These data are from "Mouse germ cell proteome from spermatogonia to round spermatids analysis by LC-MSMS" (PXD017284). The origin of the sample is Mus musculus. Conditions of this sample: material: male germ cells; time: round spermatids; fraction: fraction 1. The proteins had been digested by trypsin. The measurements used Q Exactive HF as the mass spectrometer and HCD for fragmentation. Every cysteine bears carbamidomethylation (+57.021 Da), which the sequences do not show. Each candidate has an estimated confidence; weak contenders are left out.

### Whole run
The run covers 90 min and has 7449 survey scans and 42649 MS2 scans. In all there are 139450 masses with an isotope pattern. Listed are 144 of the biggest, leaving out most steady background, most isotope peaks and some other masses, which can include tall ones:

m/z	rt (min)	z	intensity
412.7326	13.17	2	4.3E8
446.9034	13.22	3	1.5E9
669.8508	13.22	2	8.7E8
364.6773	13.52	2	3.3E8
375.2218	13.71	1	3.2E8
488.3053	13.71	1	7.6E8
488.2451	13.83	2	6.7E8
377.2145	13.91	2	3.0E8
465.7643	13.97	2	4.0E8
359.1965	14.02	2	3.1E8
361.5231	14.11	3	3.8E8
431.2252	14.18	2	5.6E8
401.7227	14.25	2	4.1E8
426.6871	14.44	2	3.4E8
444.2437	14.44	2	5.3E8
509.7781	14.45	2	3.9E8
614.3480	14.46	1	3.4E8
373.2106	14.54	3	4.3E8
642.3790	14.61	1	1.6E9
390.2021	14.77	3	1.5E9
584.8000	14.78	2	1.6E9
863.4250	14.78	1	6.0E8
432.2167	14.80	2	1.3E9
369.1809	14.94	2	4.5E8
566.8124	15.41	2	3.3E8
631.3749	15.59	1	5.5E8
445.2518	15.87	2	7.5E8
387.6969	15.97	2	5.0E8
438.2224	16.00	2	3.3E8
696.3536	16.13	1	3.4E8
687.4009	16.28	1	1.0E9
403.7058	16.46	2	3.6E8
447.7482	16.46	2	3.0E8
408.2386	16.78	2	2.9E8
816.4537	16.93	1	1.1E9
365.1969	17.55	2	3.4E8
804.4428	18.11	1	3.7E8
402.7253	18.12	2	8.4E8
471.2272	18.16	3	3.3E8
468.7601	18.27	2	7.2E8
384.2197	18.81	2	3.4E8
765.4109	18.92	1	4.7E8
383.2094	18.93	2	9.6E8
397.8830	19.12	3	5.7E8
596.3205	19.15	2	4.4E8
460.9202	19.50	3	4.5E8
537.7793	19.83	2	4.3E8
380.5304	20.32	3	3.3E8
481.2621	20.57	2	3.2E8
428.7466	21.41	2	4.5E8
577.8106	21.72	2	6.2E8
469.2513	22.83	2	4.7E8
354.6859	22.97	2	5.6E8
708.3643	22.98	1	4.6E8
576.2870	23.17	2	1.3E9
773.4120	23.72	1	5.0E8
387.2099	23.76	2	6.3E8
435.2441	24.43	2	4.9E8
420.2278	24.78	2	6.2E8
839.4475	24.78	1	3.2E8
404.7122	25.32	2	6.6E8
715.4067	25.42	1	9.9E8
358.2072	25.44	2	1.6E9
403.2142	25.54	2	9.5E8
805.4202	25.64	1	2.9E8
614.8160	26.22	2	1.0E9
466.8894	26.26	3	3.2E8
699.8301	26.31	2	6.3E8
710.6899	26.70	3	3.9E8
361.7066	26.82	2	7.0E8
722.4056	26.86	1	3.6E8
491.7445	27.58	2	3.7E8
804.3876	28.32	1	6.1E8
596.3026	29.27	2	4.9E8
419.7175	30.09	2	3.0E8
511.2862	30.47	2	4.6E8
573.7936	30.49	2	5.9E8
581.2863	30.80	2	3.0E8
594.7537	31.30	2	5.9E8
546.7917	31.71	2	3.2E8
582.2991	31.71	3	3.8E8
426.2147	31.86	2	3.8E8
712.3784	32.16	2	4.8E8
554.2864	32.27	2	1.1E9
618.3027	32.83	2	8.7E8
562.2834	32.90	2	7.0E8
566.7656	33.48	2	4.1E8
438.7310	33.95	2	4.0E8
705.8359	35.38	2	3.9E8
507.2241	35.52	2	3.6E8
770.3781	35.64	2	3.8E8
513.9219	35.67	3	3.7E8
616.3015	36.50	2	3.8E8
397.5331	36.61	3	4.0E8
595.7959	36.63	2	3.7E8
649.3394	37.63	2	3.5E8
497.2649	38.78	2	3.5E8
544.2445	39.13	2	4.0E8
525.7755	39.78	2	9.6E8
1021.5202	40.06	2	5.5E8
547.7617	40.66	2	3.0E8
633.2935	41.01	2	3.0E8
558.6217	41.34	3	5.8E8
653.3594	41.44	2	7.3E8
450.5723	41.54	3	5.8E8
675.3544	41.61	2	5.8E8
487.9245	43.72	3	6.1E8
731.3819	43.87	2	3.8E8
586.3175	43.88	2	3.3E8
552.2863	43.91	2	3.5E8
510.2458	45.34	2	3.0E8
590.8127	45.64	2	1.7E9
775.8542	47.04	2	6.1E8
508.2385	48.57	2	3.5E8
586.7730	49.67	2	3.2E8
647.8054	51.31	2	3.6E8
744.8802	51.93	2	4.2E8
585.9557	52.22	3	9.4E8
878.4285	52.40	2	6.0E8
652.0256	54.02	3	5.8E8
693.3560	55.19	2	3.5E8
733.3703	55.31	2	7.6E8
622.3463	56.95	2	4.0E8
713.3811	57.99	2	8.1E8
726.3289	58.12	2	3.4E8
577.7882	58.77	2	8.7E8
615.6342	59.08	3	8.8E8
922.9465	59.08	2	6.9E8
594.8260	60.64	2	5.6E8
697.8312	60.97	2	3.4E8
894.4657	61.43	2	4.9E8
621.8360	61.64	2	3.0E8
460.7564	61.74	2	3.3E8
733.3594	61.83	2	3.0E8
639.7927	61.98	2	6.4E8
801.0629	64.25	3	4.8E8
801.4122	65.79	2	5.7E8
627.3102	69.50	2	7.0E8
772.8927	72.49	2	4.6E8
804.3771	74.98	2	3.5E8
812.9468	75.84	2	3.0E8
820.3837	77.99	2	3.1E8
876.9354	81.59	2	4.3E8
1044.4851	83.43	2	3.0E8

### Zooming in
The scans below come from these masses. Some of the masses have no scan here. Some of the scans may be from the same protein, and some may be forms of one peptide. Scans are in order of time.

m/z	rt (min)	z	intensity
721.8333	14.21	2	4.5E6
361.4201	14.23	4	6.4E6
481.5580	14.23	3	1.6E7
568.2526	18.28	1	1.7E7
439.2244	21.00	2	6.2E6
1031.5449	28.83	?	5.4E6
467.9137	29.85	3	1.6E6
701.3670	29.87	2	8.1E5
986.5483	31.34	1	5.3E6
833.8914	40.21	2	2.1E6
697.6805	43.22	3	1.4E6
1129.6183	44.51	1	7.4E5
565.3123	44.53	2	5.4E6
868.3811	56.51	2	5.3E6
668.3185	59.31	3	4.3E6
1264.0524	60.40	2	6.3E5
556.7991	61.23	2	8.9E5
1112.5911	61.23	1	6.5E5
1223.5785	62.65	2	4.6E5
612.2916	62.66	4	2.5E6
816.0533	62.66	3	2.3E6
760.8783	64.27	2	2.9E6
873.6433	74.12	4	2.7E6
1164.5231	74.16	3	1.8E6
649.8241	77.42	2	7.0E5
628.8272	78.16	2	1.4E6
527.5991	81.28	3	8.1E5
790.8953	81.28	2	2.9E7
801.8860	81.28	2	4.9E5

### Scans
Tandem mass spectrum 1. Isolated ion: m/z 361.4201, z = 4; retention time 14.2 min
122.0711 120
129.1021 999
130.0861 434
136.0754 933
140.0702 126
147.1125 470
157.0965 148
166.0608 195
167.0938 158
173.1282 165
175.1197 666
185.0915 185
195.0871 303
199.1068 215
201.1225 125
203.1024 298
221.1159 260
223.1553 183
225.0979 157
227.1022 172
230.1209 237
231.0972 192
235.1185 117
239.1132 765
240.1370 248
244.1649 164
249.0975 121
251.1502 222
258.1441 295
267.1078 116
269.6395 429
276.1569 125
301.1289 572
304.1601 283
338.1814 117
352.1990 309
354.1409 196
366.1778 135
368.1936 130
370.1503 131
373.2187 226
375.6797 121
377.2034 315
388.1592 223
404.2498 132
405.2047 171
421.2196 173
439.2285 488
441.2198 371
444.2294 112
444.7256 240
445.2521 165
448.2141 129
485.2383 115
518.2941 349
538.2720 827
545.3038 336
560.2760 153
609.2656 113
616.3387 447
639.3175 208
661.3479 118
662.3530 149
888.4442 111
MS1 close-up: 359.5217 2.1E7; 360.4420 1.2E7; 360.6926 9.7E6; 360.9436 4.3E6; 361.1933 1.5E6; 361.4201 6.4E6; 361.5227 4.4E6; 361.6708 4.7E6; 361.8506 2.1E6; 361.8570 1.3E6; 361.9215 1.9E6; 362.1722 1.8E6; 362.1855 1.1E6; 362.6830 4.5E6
Peak identities: {"175.1197": "y1 +R", "304.1601": "y2 +E", "441.2198": "y3 +H", "221.1159": "y3++", "538.2720": "y4 +P", "269.6395": "y4++", "639.3175": "y5 +T", "301.1289": "b2 +YH", "388.1592": "b3 +S", "375.6797": "y6-H2O++", "370.1503": "b3-H2O", "136.0754": "Y immonium"}
Assignment: YHSVSTETPHER, 0.99

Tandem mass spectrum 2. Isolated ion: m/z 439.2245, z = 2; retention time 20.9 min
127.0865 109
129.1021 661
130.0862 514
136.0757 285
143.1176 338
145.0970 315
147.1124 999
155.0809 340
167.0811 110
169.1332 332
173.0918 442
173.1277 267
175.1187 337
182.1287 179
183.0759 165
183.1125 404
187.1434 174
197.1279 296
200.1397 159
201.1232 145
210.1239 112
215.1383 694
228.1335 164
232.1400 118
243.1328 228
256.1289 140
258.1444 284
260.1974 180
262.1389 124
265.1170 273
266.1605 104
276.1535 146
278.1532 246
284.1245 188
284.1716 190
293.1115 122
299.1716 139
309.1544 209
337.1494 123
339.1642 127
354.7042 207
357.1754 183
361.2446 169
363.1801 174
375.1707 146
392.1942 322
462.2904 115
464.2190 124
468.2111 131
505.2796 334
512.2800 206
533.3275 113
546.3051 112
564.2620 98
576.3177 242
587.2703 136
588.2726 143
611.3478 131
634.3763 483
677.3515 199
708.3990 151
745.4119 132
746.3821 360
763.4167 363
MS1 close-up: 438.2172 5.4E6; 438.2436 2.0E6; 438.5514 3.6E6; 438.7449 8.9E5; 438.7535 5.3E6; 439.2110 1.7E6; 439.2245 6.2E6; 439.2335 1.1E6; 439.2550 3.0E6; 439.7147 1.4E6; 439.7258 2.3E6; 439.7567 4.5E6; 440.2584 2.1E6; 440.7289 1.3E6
Peak identities: {"147.1124": "y1 +K", "278.1532": "y2 +M", "392.1942": "y3 +N", "505.2796": "y4 +I", "576.3177": "y5 +A", "129.1021": "y1-H2O", "130.0862": "y1-NH3", "375.1707": "y3-NH3", "183.0759": "b2-H2O", "284.1245": "b3-H2O", "173.0918": "a2", "299.1716": "internal-AIN"}
Assignment: EATAINMK, 0.90; or ATLQAMDK, 0.05

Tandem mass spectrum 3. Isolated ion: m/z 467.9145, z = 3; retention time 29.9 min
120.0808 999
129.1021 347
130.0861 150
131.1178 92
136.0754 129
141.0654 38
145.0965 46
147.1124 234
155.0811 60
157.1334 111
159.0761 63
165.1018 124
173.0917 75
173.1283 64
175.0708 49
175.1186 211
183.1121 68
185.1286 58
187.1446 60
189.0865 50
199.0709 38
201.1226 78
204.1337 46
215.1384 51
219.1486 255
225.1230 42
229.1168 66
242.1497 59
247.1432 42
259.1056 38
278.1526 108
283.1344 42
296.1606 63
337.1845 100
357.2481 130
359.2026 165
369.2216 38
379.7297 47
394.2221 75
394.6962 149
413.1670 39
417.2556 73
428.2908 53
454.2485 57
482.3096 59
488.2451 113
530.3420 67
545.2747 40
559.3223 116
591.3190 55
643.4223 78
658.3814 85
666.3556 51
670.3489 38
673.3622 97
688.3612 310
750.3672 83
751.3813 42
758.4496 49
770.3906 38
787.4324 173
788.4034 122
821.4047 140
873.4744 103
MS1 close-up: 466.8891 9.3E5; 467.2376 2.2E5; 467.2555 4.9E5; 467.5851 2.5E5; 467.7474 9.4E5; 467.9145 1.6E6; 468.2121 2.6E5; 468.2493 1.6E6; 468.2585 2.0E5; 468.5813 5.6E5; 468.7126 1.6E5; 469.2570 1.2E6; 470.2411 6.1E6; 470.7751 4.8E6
Peak identities: {"175.1186": "y1 +R", "417.2556": "y3 +NK", "530.3420": "y4 +L", "643.4223": "y5 +L", "758.4496": "y6 +D", "379.7297": "y6++", "873.4744": "y7 +N[+0.9840]", "545.2747": "y9++ +SE", "242.1497": "b2 +LQ", "225.1230": "b2-NH3", "296.1606": "b3-NH3"}
Assignment: LQASEN[+0.9840]DLLNKR, 0.90

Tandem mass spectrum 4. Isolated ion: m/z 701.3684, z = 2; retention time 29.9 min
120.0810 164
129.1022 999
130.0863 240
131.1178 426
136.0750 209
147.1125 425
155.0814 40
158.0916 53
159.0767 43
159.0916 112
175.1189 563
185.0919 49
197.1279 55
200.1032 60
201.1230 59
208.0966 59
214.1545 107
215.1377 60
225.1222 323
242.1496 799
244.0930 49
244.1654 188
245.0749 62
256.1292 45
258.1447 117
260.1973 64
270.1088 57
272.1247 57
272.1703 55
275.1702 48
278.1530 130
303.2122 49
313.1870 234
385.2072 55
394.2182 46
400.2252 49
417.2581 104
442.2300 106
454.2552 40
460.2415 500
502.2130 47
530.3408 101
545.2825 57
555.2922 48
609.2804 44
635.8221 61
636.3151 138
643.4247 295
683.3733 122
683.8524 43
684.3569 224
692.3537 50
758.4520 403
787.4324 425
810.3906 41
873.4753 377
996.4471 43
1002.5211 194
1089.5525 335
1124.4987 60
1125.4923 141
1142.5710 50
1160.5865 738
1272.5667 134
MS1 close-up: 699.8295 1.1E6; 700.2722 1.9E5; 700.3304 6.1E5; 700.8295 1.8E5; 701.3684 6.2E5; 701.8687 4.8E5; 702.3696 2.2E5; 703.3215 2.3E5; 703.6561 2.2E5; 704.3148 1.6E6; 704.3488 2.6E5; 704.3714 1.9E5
The same neutral mass as scan 3, in a different charge state and at about the same time. Shared peaks include scan 3's b2, y1, y3, y4, y5, y6, y7 and y9++.
Peak identities: {"175.1189": "y1 +R", "303.2122": "y2 +K", "417.2581": "y3 +N", "530.3408": "y4 +L", "643.4247": "y5 +L", "758.4520": "y6 +D", "873.4753": "y7 +N[+0.9840]", "1002.5211": "y8 +E", "1089.5525": "y9 +S", "545.2825": "y9++", "1160.5865": "y10 +A", "242.1496": "b2 +LQ", "313.1870": "b3 +A", "158.0916": "y1-NH3", "1142.5710": "y10-H2O", "635.8221": "y11-H2O++", "636.3151": "y11-NH3++", "225.1222": "b2-NH3", "214.1545": "a2", "159.0767": "internal-AS", "200.1032": "internal-QA", "245.0749": "internal-EN[+0.9840]"}
Assignment: LQASEN[+0.9840]DLLNKR, 0.99

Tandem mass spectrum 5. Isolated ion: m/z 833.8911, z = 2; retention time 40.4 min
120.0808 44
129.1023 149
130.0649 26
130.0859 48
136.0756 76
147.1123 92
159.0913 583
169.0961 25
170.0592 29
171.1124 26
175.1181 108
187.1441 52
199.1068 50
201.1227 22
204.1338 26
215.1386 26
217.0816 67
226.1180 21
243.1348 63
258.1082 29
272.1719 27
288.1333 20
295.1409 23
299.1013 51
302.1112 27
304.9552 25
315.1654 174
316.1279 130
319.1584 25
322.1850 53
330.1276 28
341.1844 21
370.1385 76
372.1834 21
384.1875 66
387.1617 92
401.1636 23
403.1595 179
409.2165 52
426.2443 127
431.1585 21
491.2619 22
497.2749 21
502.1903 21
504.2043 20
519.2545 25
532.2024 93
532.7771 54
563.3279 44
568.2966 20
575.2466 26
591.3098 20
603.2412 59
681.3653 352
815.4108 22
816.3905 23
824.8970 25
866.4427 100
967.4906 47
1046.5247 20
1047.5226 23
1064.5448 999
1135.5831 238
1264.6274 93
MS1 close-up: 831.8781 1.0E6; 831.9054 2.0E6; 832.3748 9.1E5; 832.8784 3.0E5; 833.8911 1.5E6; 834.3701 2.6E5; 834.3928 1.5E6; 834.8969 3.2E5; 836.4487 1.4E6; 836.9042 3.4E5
Peak identities: {"175.1181": "y1 +R", "272.1719": "y2 +P", "426.2443": "y4 +PG", "681.3653": "y7 +PSA", "866.4427": "y9 +GQ", "967.4906": "y10 +T", "1064.5448": "y11 +P", "532.7771": "y11++", "1135.5831": "y12 +A", "568.2966": "y12++", "1264.6274": "y13 +E", "217.0816": "b2 +TD", "403.1595": "b3 +W", "532.2024": "b4 +E", "603.2412": "b5 +A", "409.2165": "y4-NH3", "1046.5247": "y11-H2O", "1047.5226": "y11-NH3", "504.2043": "a4", "575.2466": "a5", "169.0961": "internal-AP", "171.1124": "internal-PT-CO", "199.1068": "internal-PT", "226.1180": "internal-QP", "288.1333": "internal-WE-CO", "302.1112": "internal-DW", "316.1279": "internal-WE", "384.1875": "internal-PTGQ", "502.1903": "internal-DWEA", "159.0913": "W immonium"}
Assignment: TDWEAPTGQPSAPGPR, 0.99

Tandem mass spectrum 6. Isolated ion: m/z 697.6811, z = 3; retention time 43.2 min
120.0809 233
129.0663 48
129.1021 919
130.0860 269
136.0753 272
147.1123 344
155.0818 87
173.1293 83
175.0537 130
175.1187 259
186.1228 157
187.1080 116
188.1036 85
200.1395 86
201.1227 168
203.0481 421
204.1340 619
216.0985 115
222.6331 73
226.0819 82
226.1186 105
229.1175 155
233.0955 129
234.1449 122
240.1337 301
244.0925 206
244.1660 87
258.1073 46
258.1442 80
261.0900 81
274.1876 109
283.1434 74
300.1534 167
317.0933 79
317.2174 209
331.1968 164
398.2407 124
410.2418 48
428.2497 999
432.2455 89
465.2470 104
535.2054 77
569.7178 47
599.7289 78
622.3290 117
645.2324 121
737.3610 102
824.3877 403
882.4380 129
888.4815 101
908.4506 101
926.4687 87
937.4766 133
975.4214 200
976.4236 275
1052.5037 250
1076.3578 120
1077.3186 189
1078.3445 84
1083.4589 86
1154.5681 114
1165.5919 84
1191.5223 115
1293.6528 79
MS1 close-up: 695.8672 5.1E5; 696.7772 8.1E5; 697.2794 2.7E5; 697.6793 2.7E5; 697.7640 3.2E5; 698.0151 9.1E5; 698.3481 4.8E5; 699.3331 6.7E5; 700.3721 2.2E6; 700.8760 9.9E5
Peak identities: {"147.1123": "y1 +K", "234.1449": "y2 +S", "331.1968": "y3 +P", "428.2497": "y4 +P", "622.3290": "y6 +GH", "737.3610": "y7 +D", "824.3877": "y8 +S", "937.4766": "y9 +L", "1052.5037": "y10 +D", "1165.5919": "y11 +L", "1293.6528": "y13 +GA", "258.1442": "b2 +EK", "926.4687": "b10", "1154.5681": "b12 +LD", "129.1021": "y1-H2O", "130.0860": "y1-NH3", "410.2418": "y4-H2O", "240.1337": "b2-H2O", "465.2470": "b5-H2O", "908.4506": "b10-H2O", "226.1186": "internal-GPA", "258.1073": "internal-EGA", "300.1534": "internal-ALD"}
Assignment: EKGPASVEGALDLSDGHPPSK, 0.99

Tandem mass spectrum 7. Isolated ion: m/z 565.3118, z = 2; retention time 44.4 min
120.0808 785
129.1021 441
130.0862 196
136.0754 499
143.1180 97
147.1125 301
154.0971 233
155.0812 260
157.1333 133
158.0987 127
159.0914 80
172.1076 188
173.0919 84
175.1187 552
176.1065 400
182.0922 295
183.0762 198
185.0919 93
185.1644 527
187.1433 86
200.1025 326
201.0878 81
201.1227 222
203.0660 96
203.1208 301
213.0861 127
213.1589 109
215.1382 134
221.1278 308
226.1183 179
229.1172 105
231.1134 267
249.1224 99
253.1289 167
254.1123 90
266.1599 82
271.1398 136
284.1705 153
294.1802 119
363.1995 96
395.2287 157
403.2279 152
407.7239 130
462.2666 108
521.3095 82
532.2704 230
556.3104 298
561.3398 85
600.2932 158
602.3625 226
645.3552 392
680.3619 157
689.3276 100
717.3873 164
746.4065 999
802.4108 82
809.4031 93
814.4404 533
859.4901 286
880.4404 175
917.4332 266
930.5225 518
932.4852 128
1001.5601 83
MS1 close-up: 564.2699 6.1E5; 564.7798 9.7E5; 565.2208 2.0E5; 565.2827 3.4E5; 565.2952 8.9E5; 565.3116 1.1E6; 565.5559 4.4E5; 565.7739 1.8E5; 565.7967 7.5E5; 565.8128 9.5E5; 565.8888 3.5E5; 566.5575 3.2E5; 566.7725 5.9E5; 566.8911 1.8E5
Peak identities: {"175.1187": "y1 +R", "403.2279": "y3 +VE", "532.2704": "y4 +E", "645.3552": "y5 +L", "746.4065": "y6 +T", "859.4901": "y7 +L", "930.5225": "y8 +A", "1001.5601": "y9 +A", "200.1025": "b2 +QA", "271.1398": "b3 +A", "182.0922": "b2-H2O", "183.0762": "b2-NH3", "253.1289": "b3-H2O", "254.1123": "b3-NH3", "172.1076": "a2", "556.3104": "prec-H2O++"}
Assignment: QAALTLEVER, 0.99

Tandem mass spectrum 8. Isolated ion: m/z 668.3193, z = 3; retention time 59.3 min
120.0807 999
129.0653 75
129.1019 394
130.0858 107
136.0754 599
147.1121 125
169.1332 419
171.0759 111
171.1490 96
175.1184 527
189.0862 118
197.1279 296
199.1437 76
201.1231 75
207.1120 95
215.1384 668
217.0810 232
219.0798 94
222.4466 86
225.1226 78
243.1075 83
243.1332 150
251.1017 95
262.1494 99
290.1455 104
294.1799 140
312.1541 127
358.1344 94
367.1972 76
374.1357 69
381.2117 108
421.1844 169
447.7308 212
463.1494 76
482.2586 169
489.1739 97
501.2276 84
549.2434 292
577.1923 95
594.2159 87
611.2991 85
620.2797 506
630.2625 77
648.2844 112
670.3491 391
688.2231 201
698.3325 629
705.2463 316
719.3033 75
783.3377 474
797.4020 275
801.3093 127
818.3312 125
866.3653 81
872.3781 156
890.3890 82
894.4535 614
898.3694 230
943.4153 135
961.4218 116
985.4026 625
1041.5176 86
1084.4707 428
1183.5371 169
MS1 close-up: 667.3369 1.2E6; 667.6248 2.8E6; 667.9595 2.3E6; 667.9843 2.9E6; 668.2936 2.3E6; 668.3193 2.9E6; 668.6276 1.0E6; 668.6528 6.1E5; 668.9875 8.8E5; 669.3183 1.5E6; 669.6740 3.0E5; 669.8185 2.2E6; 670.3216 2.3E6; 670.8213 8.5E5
Peak identities: {"147.1121": "y1 +K", "294.1799": "y2 +F", "381.2117": "y3 +S", "482.2586": "y4 +T", "611.2991": "y5 +E", "698.3325": "y6 +S", "797.4020": "y7 +V", "894.4535": "y8 +P", "447.7308": "y8++", "1041.5176": "y9 +F", "243.1332": "b2 +EL", "890.3890": "b8", "961.4218": "b9 +A", "129.1019": "y1-H2O", "130.0858": "y1-NH3", "225.1226": "b2-H2O", "312.1541": "b3-H2O", "872.3781": "b8-H2O", "943.4153": "b9-H2O", "215.1384": "a2", "120.0807": "F immonium"}
Assignment: ELSMGDKEAFPVSETSFK selected as M+1, 0.99

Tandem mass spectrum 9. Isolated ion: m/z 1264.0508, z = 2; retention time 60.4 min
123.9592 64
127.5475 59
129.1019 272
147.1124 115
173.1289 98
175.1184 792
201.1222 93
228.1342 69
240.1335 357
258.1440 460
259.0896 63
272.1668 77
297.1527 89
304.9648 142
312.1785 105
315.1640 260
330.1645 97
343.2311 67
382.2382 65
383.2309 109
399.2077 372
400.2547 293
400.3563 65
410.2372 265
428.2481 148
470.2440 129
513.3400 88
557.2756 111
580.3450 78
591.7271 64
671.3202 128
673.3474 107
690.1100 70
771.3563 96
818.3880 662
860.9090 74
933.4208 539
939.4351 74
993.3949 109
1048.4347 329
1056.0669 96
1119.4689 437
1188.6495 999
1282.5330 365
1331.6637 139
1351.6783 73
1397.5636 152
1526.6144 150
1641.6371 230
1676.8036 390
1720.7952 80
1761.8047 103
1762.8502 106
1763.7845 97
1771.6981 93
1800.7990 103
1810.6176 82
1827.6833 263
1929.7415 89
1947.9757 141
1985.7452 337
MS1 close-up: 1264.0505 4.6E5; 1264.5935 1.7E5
Peak identities: {"175.1184": "y1 +R", "312.1785": "y2 +H", "399.2077": "y3 +S", "470.2440": "y4 +A", "557.2756": "y5 +S", "671.3202": "y6 +N", "818.3880": "y7 +F", "933.4208": "y8 +D", "1048.4347": "y9 +D", "1119.4689": "y10 +A", "1282.5330": "y11 +Y", "1397.5636": "y12 +D", "1526.6144": "y13 +E", "1641.6371": "y14 +D", "1827.6833": "y16 +GE", "1985.7452": "y18 +GT", "993.3949": "y18++", "258.1440": "b3 +IGS", "428.2481": "b5 +LG", "240.1335": "b3-H2O", "410.2372": "b5-H2O", "580.3450": "b7-H2O", "400.2547": "a5", "173.1289": "internal-SL-CO", "201.1222": "internal-SL", "228.1342": "internal-GLG", "315.1640": "internal-GSLG"}
Assignment: IGSLGLGTGEDEDYADDFNSASHR selected as M+1, 0.99

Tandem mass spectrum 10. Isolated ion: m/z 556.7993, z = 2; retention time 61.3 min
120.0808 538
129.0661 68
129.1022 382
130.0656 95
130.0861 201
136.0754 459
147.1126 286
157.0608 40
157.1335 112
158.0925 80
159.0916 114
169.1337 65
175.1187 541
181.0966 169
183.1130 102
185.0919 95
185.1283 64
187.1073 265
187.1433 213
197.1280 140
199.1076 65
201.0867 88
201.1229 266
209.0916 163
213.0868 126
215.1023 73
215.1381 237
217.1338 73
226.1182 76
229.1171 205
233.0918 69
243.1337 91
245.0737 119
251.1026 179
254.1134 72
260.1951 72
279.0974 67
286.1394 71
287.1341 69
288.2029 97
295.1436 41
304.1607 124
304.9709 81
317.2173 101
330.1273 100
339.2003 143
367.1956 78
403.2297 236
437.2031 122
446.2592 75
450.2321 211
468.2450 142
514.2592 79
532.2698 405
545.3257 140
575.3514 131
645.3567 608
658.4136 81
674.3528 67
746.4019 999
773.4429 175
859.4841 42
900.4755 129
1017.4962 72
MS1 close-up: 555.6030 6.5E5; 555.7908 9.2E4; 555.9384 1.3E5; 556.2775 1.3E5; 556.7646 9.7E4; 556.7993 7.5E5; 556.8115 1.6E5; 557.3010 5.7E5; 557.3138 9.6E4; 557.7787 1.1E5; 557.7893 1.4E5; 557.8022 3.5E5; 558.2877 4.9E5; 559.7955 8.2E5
Relative to scan 7, this peptide measures about 17.02 Da lighter. The peaks in common include scan 7's y1, y3, y4, y5, y6 and y7. Moved by the same mass: that scan's b3 to 254.1134.
Peak identities: {"175.1187": "y1 +R", "304.1607": "y2 +E", "403.2297": "y3 +V", "532.2698": "y4 +E", "645.3567": "y5 +L", "746.4019": "y6 +T", "859.4841": "y7 +L", "254.1134": "b3 +[-17.0265]-QAA", "367.1956": "b4 +L", "468.2450": "b5 +T", "158.0925": "y1-NH3", "287.1341": "y2-NH3", "514.2592": "y4-H2O", "450.2321": "b5-H2O", "226.1182": "a3", "339.2003": "a4"}
Assignment: [-17.0265]-QAALTLEVER, 0.99

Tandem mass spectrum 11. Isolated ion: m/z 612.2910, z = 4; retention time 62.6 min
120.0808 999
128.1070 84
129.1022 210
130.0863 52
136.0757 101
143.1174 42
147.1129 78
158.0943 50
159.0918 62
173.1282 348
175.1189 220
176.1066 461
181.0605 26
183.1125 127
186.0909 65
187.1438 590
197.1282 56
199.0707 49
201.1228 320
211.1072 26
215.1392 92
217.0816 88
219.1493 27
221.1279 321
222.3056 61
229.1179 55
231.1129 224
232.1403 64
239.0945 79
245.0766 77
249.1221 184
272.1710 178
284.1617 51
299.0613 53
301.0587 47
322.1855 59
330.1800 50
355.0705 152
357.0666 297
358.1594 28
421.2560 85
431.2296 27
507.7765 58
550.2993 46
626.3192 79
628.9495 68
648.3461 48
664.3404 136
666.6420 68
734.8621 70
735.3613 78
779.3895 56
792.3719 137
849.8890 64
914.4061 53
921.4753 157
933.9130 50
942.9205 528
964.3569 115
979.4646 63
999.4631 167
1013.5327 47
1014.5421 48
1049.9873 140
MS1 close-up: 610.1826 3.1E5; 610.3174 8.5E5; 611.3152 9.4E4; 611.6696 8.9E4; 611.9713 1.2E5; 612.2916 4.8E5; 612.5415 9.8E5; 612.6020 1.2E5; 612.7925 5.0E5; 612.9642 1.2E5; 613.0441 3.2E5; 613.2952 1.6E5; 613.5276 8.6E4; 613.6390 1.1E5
Peak identities: {"175.1189": "y1 +R", "322.1855": "y2 +F", "421.2560": "y3 +V", "550.2993": "y4 +E", "664.3404": "y5 +N", "921.4753": "y7 +KE", "734.8621": "y11++", "792.3719": "y12++ +D", "849.8890": "y13++ +D", "914.4061": "y14++ +E", "942.9205": "y15++ +G", "628.9495": "y15+++", "999.4631": "y16++ +I", "666.6420": "y16+++", "1049.9873": "y17++ +T", "249.1221": "b2 +FT", "158.0943": "y1-NH3", "933.9130": "y15-H2O++", "231.1129": "b2-H2O", "330.1800": "b3-H2O", "431.2296": "b4-H2O", "221.1279": "a2", "173.1282": "internal-TV-CO", "183.1125": "internal-TV-H2O", "187.1438": "internal-TI-CO", "197.1282": "internal-TI-H2O", "201.1228": "internal-TV", "211.1072": "internal-EV-H2O", "215.1392": "internal-TI", "217.0816": "internal-ED-CO", "229.1179": "internal-EV", "245.0766": "internal-ED", "120.0808": "F immonium", "735.3613": "y11++ M+1"}
Assignment: FTVTIGEDDREFDKENEVFR, 0.99

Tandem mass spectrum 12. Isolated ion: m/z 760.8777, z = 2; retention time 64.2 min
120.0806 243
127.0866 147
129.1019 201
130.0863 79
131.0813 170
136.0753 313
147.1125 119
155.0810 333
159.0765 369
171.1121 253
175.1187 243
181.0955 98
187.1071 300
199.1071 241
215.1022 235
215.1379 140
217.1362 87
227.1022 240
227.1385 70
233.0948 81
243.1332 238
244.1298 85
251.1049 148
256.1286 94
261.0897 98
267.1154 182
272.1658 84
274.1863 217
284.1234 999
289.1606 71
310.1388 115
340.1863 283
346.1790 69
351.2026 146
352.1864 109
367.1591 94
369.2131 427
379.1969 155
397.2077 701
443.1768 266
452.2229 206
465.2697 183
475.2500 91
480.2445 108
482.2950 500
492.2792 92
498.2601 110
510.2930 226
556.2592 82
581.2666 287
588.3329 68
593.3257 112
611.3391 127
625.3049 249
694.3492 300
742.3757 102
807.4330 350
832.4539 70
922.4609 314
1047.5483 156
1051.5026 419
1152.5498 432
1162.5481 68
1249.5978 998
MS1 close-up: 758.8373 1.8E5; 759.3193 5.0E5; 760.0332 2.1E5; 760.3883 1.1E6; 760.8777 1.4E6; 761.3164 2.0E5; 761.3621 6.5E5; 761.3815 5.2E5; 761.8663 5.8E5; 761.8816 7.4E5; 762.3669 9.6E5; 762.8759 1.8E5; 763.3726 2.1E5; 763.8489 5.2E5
Peak identities: {"175.1187": "y1 +R", "289.1606": "y2 +N", "452.2229": "y3 +Y", "581.2666": "y4 +E", "694.3492": "y5 +L", "807.4330": "y6 +L", "922.4609": "y7 +D", "1051.5026": "y8 +E", "1152.5498": "y9 +T", "1249.5978": "y10 +P", "625.3049": "y10++", "159.0765": "b2 +SA", "369.2131": "b4 +LP", "351.2026": "b4-H2O", "131.0813": "a2", "443.1768": "internal-PTED", "556.2592": "internal-PTEDL", "136.0753": "Y immonium"}
Assignment: SALPTEDLLEYNR, 0.99

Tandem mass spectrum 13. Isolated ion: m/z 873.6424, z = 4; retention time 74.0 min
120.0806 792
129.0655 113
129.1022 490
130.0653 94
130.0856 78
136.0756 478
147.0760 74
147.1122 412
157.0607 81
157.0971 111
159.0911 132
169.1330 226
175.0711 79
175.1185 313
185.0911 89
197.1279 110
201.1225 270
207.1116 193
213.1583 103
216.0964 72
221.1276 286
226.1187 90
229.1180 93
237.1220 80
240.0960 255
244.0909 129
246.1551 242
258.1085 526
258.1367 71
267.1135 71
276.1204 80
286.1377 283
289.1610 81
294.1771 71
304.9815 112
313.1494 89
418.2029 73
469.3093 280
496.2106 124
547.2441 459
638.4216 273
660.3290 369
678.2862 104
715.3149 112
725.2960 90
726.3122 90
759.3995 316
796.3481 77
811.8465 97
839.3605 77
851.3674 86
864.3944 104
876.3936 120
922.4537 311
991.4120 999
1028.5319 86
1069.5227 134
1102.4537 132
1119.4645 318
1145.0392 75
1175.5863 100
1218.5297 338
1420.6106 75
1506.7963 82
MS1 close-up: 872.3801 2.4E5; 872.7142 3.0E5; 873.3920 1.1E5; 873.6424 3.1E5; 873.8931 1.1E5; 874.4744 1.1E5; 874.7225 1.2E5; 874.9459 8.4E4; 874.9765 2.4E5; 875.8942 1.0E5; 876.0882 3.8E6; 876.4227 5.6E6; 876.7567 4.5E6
Peak identities: {"175.1185": "y1 +R", "289.1610": "y2 +N", "418.2029": "y3 +E", "547.2441": "y4 +E", "678.2862": "y5 +M", "991.4120": "y8 +PTD", "496.2106": "y8++", "1119.4645": "y9 +Q", "1218.5297": "y10 +V", "1145.0392": "y20++", "175.0711": "b2 +SS", "276.1204": "b3 +T", "1102.4537": "y9-NH3", "157.0607": "b2-H2O", "258.1085": "b3-H2O", "726.3122": "b7-H2O", "839.3605": "b15-NH3++", "147.0760": "a2", "120.0806": "F immonium"}
Assignment: SSTFSSFDNDIENHLIGGHNVVQPTDMEENR selected as M+2, 0.80; or SSTFSSFDN[+0.9840]DIENHLIGGHNVVQPTDMEENR selected as M+1, 0.05; or another sequence or form, 0.15

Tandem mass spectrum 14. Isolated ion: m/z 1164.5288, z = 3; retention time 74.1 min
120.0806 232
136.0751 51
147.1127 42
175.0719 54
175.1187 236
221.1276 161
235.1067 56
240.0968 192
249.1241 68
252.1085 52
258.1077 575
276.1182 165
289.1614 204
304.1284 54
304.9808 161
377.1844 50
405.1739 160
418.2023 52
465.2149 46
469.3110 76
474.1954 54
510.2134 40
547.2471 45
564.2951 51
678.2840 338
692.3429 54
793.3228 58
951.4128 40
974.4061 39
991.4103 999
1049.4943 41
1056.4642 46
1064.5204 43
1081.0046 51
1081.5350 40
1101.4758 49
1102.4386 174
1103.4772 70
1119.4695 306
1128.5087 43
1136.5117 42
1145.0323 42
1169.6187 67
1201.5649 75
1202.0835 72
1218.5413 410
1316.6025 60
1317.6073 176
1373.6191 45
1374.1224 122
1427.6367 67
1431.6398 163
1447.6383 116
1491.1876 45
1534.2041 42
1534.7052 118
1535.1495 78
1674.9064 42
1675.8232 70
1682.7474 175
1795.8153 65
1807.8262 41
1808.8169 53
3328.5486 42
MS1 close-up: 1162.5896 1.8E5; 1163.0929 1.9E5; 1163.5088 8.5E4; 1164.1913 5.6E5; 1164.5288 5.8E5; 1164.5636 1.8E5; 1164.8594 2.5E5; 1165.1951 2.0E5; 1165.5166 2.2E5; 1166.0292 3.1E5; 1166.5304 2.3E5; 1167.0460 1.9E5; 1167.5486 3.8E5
Peak identities: {"175.1187": "y1 +R", "289.1614": "y2 +N", "418.2023": "y3 +E", "547.2471": "y4 +E", "678.2840": "y5 +M", "793.3228": "y6 +D", "991.4103": "y8 +PT", "1119.4695": "y9 +Q", "1218.5413": "y10 +V", "1317.6073": "y11 +V", "1431.6398": "y12 +N", "1682.7474": "y15 +GGH", "1795.8153": "y16 +I", "1145.0323": "y20++", "1201.5649": "y21++ +I", "1373.6191": "y24++ +DND", "1534.2041": "y27++ +SSF", "175.0719": "b2 +SS", "276.1182": "b3 +T", "510.2134": "b5 +FS", "1807.8262": "b16", "1136.5117": "b21++", "1101.4758": "y9-H2O", "1102.4386": "y9-NH3", "258.1077": "b3-H2O", "405.1739": "b4-H2O", "221.1276": "internal-TF-CO", "235.1067": "internal-FS", "249.1241": "internal-TF", "252.1085": "internal-NH", "120.0806": "F immonium", "1374.1224": "y24++ M+1", "1534.7052": "y27++ M+1", "1808.8169": "b16 M+1"}
Assignment: SSTFSSFDNDIENHLIGGHNVVQPTDMEENR selected as M+2, 0.60; or SSTFSSFDN[+0.9840]DIENHLIGGHNVVQPTDMEENR selected as M+1, 0.15; or SSTFSSFDNDIEN[+0.9840]HLIGGHNVVQPTDMEENR selected as M+1, 0.15

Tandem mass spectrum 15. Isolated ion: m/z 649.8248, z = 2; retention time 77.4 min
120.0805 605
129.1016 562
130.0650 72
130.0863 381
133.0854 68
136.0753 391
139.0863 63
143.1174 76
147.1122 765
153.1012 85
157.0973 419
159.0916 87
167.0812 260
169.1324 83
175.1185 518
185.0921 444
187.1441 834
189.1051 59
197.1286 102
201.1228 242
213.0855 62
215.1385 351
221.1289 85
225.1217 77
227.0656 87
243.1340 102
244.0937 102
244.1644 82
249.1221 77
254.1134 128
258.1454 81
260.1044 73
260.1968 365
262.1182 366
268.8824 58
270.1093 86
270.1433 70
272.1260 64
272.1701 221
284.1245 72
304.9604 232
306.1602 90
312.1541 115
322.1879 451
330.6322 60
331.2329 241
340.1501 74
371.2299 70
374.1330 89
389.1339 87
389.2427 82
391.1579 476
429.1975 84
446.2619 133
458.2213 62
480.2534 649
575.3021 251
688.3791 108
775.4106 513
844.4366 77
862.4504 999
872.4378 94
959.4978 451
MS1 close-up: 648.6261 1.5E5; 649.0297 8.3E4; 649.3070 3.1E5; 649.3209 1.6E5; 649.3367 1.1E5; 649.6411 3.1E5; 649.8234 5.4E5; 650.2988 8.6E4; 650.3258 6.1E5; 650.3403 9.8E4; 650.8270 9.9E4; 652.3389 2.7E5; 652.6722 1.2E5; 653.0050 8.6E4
Peak identities: {"147.1122": "y1 +K", "260.1968": "y2 +L", "331.2329": "y3 +A", "446.2619": "y4 +D", "575.3021": "y5 +E", "688.3791": "y6 +L", "775.4106": "y7 +S", "862.4504": "y8 +S", "959.4978": "y9 +P", "480.2534": "y9++", "227.0656": "b2 +[-17.0265]-QD", "340.1501": "b3 +I", "129.1016": "y1-H2O", "130.0863": "y1-NH3", "844.4366": "y8-H2O", "312.1541": "a3", "429.1975": "internal-LEDA"}
Assignment: [-17.0265]-QDIPSSLEDALK, 0.99

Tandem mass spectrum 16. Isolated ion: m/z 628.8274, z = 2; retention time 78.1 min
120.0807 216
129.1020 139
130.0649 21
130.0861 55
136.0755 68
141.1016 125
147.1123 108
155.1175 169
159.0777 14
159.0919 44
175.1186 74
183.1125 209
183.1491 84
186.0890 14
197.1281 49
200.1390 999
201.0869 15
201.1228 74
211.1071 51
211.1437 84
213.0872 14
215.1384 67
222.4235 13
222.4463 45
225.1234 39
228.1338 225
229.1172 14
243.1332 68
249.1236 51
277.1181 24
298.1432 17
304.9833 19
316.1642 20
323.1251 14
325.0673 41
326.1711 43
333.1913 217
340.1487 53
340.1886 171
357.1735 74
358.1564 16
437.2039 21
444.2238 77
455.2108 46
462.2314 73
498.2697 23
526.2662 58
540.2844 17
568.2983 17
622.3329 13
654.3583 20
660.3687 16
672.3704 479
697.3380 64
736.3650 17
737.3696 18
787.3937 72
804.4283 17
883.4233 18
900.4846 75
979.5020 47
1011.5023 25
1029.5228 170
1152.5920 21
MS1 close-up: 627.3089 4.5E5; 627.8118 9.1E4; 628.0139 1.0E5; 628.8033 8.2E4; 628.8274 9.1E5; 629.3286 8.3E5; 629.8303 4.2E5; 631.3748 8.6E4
Peak identities: {"147.1123": "y1 +K", "333.1913": "y2 +W", "462.2314": "y3 +E", "672.3704": "y5 +PL", "787.3937": "y6 +D", "900.4846": "y7 +L", "1029.5228": "y8 +E", "228.1338": "b2 +NI", "357.1735": "b3 +E", "129.1020": "y1-H2O", "130.0861": "y1-NH3", "316.1642": "y2-NH3", "444.2238": "y3-H2O", "654.3583": "y5-H2O", "211.1071": "b2-NH3", "340.1487": "b3-NH3", "200.1390": "a2", "183.1491": "internal-PL-CO", "201.1228": "internal-LD-CO", "211.1437": "internal-PL", "213.0872": "internal-DP", "215.1384": "internal-IE-CO", "225.1234": "internal-IE-H2O", "229.1172": "internal-LD", "243.1332": "internal-IE", "326.1711": "internal-LDP", "340.1886": "internal-PLE", "455.2108": "internal-ELDP", "526.2662": "internal-PLEW", "159.0919": "W immonium"}
Assignment: NIELDPLEWK, 0.99

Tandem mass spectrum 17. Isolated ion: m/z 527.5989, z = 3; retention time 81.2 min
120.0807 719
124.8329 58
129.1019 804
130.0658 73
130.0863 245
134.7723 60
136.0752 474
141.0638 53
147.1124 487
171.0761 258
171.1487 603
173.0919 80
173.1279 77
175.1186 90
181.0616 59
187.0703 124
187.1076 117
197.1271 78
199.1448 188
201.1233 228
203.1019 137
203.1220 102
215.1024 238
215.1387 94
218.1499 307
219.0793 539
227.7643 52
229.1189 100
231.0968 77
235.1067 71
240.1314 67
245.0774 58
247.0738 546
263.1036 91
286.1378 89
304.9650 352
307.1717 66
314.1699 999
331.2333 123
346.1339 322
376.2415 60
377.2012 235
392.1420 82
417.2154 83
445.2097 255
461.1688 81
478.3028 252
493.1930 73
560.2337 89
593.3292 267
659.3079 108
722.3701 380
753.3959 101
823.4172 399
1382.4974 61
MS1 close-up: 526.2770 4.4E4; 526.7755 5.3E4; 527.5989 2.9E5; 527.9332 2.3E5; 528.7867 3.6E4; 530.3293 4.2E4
Peak identities: {"147.1124": "y1 +K", "218.1499": "y2 +A", "331.2333": "y3 +L", "478.3028": "y4 +F", "593.3292": "y5 +D", "722.3701": "y6 +E", "823.4172": "y7 +T", "199.1448": "b2 +VV", "314.1699": "b3 +D", "445.2097": "b4 +M", "659.3079": "b6 +VD", "129.1019": "y1-H2O", "130.0863": "y1-NH3", "201.1233": "y2-NH3", "171.1487": "a2", "417.2154": "a4", "187.1076": "internal-VD-CO", "203.1019": "internal-TE-CO", "215.1024": "internal-VD", "219.0793": "internal-DM-CO", "231.0968": "internal-TE", "235.1067": "internal-DF-CO", "245.0774": "internal-ED", "247.0738": "internal-DM", "263.1036": "internal-DF", "392.1420": "internal-EDF", "461.1688": "internal-DMVD", "493.1930": "internal-TEDF", "120.0807": "F immonium"}
Assignment: VVDMVDVTEDFLAK, 0.99

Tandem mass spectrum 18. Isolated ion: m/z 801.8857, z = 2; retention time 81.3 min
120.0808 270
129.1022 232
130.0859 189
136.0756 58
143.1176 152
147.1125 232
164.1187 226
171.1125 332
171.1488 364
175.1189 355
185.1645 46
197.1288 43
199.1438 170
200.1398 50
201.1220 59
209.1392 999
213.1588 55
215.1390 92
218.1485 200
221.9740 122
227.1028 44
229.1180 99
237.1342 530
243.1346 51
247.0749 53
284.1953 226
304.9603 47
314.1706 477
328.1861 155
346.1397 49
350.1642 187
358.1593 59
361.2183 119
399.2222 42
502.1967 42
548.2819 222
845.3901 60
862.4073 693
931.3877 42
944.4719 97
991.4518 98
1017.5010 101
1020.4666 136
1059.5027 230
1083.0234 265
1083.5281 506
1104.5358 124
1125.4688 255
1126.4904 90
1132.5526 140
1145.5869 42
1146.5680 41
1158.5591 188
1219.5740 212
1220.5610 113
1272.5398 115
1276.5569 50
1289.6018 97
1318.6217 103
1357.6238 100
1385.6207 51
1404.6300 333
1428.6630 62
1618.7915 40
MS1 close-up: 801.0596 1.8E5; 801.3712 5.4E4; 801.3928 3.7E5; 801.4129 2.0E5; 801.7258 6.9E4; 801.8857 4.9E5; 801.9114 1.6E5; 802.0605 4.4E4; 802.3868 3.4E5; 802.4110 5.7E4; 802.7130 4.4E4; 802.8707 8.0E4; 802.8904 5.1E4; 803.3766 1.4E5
Compared with scan 17, this peptide measures about 21.98 Da heavier. Recurring here: scan 17's b2, b3, y1 and y2. Moved by the same mass: that scan's y7 to 845.3901.
Peak identities: {"147.1125": "y1 +K", "218.1485": "y2 +A", "845.3901": "y7", "944.4719": "y8 +V", "1059.5027": "y9 +D", "1158.5591": "y10 +V", "1289.6018": "y11 +M", "1404.6300": "y12 +D", "199.1438": "b2 +VV", "314.1706": "b3 +D", "1125.4688": "b10", "1272.5398": "b11 +F", "1385.6207": "b12 +L", "129.1022": "y1-H2O", "130.0859": "y1-NH3", "200.1398": "y2-H2O", "201.1220": "y2-NH3", "171.1488": "a2", "1357.6238": "a12", "346.1397": "internal-VDM", "120.0808": "F immonium"}
Assignment: VVDMVDVTEDFLAK with a sodium ion in place of a proton (+21.982 Da) (unlocalised), 0.90

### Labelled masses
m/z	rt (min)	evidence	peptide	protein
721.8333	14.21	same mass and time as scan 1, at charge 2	YHSVSTETPHER	Tbc1d1
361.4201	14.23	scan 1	YHSVSTETPHER	Tbc1d1
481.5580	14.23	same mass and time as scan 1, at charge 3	YHSVSTETPHER	Tbc1d1
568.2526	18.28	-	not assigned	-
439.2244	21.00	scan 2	EATAINMK	-
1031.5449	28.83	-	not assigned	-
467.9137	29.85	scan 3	LQASEN[+0.9840]DLLNKR	Tbc1d1
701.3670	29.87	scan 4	LQASEN[+0.9840]DLLNKR	Tbc1d1
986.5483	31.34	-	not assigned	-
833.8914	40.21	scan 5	TDWEAPTGQPSAPGPR	Tbc1d1
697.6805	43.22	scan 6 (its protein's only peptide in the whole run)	EKGPASVEGALDLSDGHPPSK	Cep43 (rests on one peptide)
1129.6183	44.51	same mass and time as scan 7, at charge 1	QAALTLEVER	Tbc1d1
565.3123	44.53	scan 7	QAALTLEVER	Tbc1d1
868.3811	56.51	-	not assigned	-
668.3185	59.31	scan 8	ELSMGDKEAFPVSETSFK selected as M+1	Tbc1d1
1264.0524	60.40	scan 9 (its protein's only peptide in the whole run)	IGSLGLGTGEDEDYADDFNSASHR selected as M+1	Cep43 (rests on one peptide)
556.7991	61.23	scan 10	[-17.0265]-QAALTLEVER	Tbc1d1
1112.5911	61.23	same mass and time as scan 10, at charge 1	[-17.0265]-QAALTLEVER	Tbc1d1
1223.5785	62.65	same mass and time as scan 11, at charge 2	FTVTIGEDDREFDKENEVFR	Zc3h18
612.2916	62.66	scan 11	FTVTIGEDDREFDKENEVFR	Zc3h18
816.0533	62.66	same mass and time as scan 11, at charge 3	FTVTIGEDDREFDKENEVFR	Zc3h18
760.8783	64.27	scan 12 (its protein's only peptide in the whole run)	SALPTEDLLEYNR	Ace3 (rests on one peptide)
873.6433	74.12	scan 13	SSTFSSFDNDIENHLIGGHNVVQPTDMEENR selected as M+2 (uncertain)	Tbc1d1
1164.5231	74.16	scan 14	SSTFSSFDNDIENHLIGGHNVVQPTDMEENR selected as M+2 (uncertain)	Tbc1d1
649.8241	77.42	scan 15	[-17.0265]-QDIPSSLEDALK	Kntc1
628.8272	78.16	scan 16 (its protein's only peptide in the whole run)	NIELDPLEWK	Semp2l2a (rests on one peptide)
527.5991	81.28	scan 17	VVDMVDVTEDFLAK	Ntmt1
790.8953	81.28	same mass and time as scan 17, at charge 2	VVDMVDVTEDFLAK	Ntmt1
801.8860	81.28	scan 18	VVDMVDVTEDFLAK with a sodium ion in place of a proton (+21.982 Da); the site is not settled	Ntmt1

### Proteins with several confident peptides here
- Scans 1, 3, 4, 5, 7, 8, 10, 13 and 14: 6 peptides of TBC1 domain family member 1 (Tbc1d1, Q60949). These scans cover residues 209-224, 251-281, 538-555, 619-630, 831-842 and 1214-1223 of its 1255 residues.
- Scans 6 and 9: 2 peptides of Centrosomal protein 43 (Cep43, Q66JX5). These scans cover residues 139-159 and 324-347 of its 399 residues.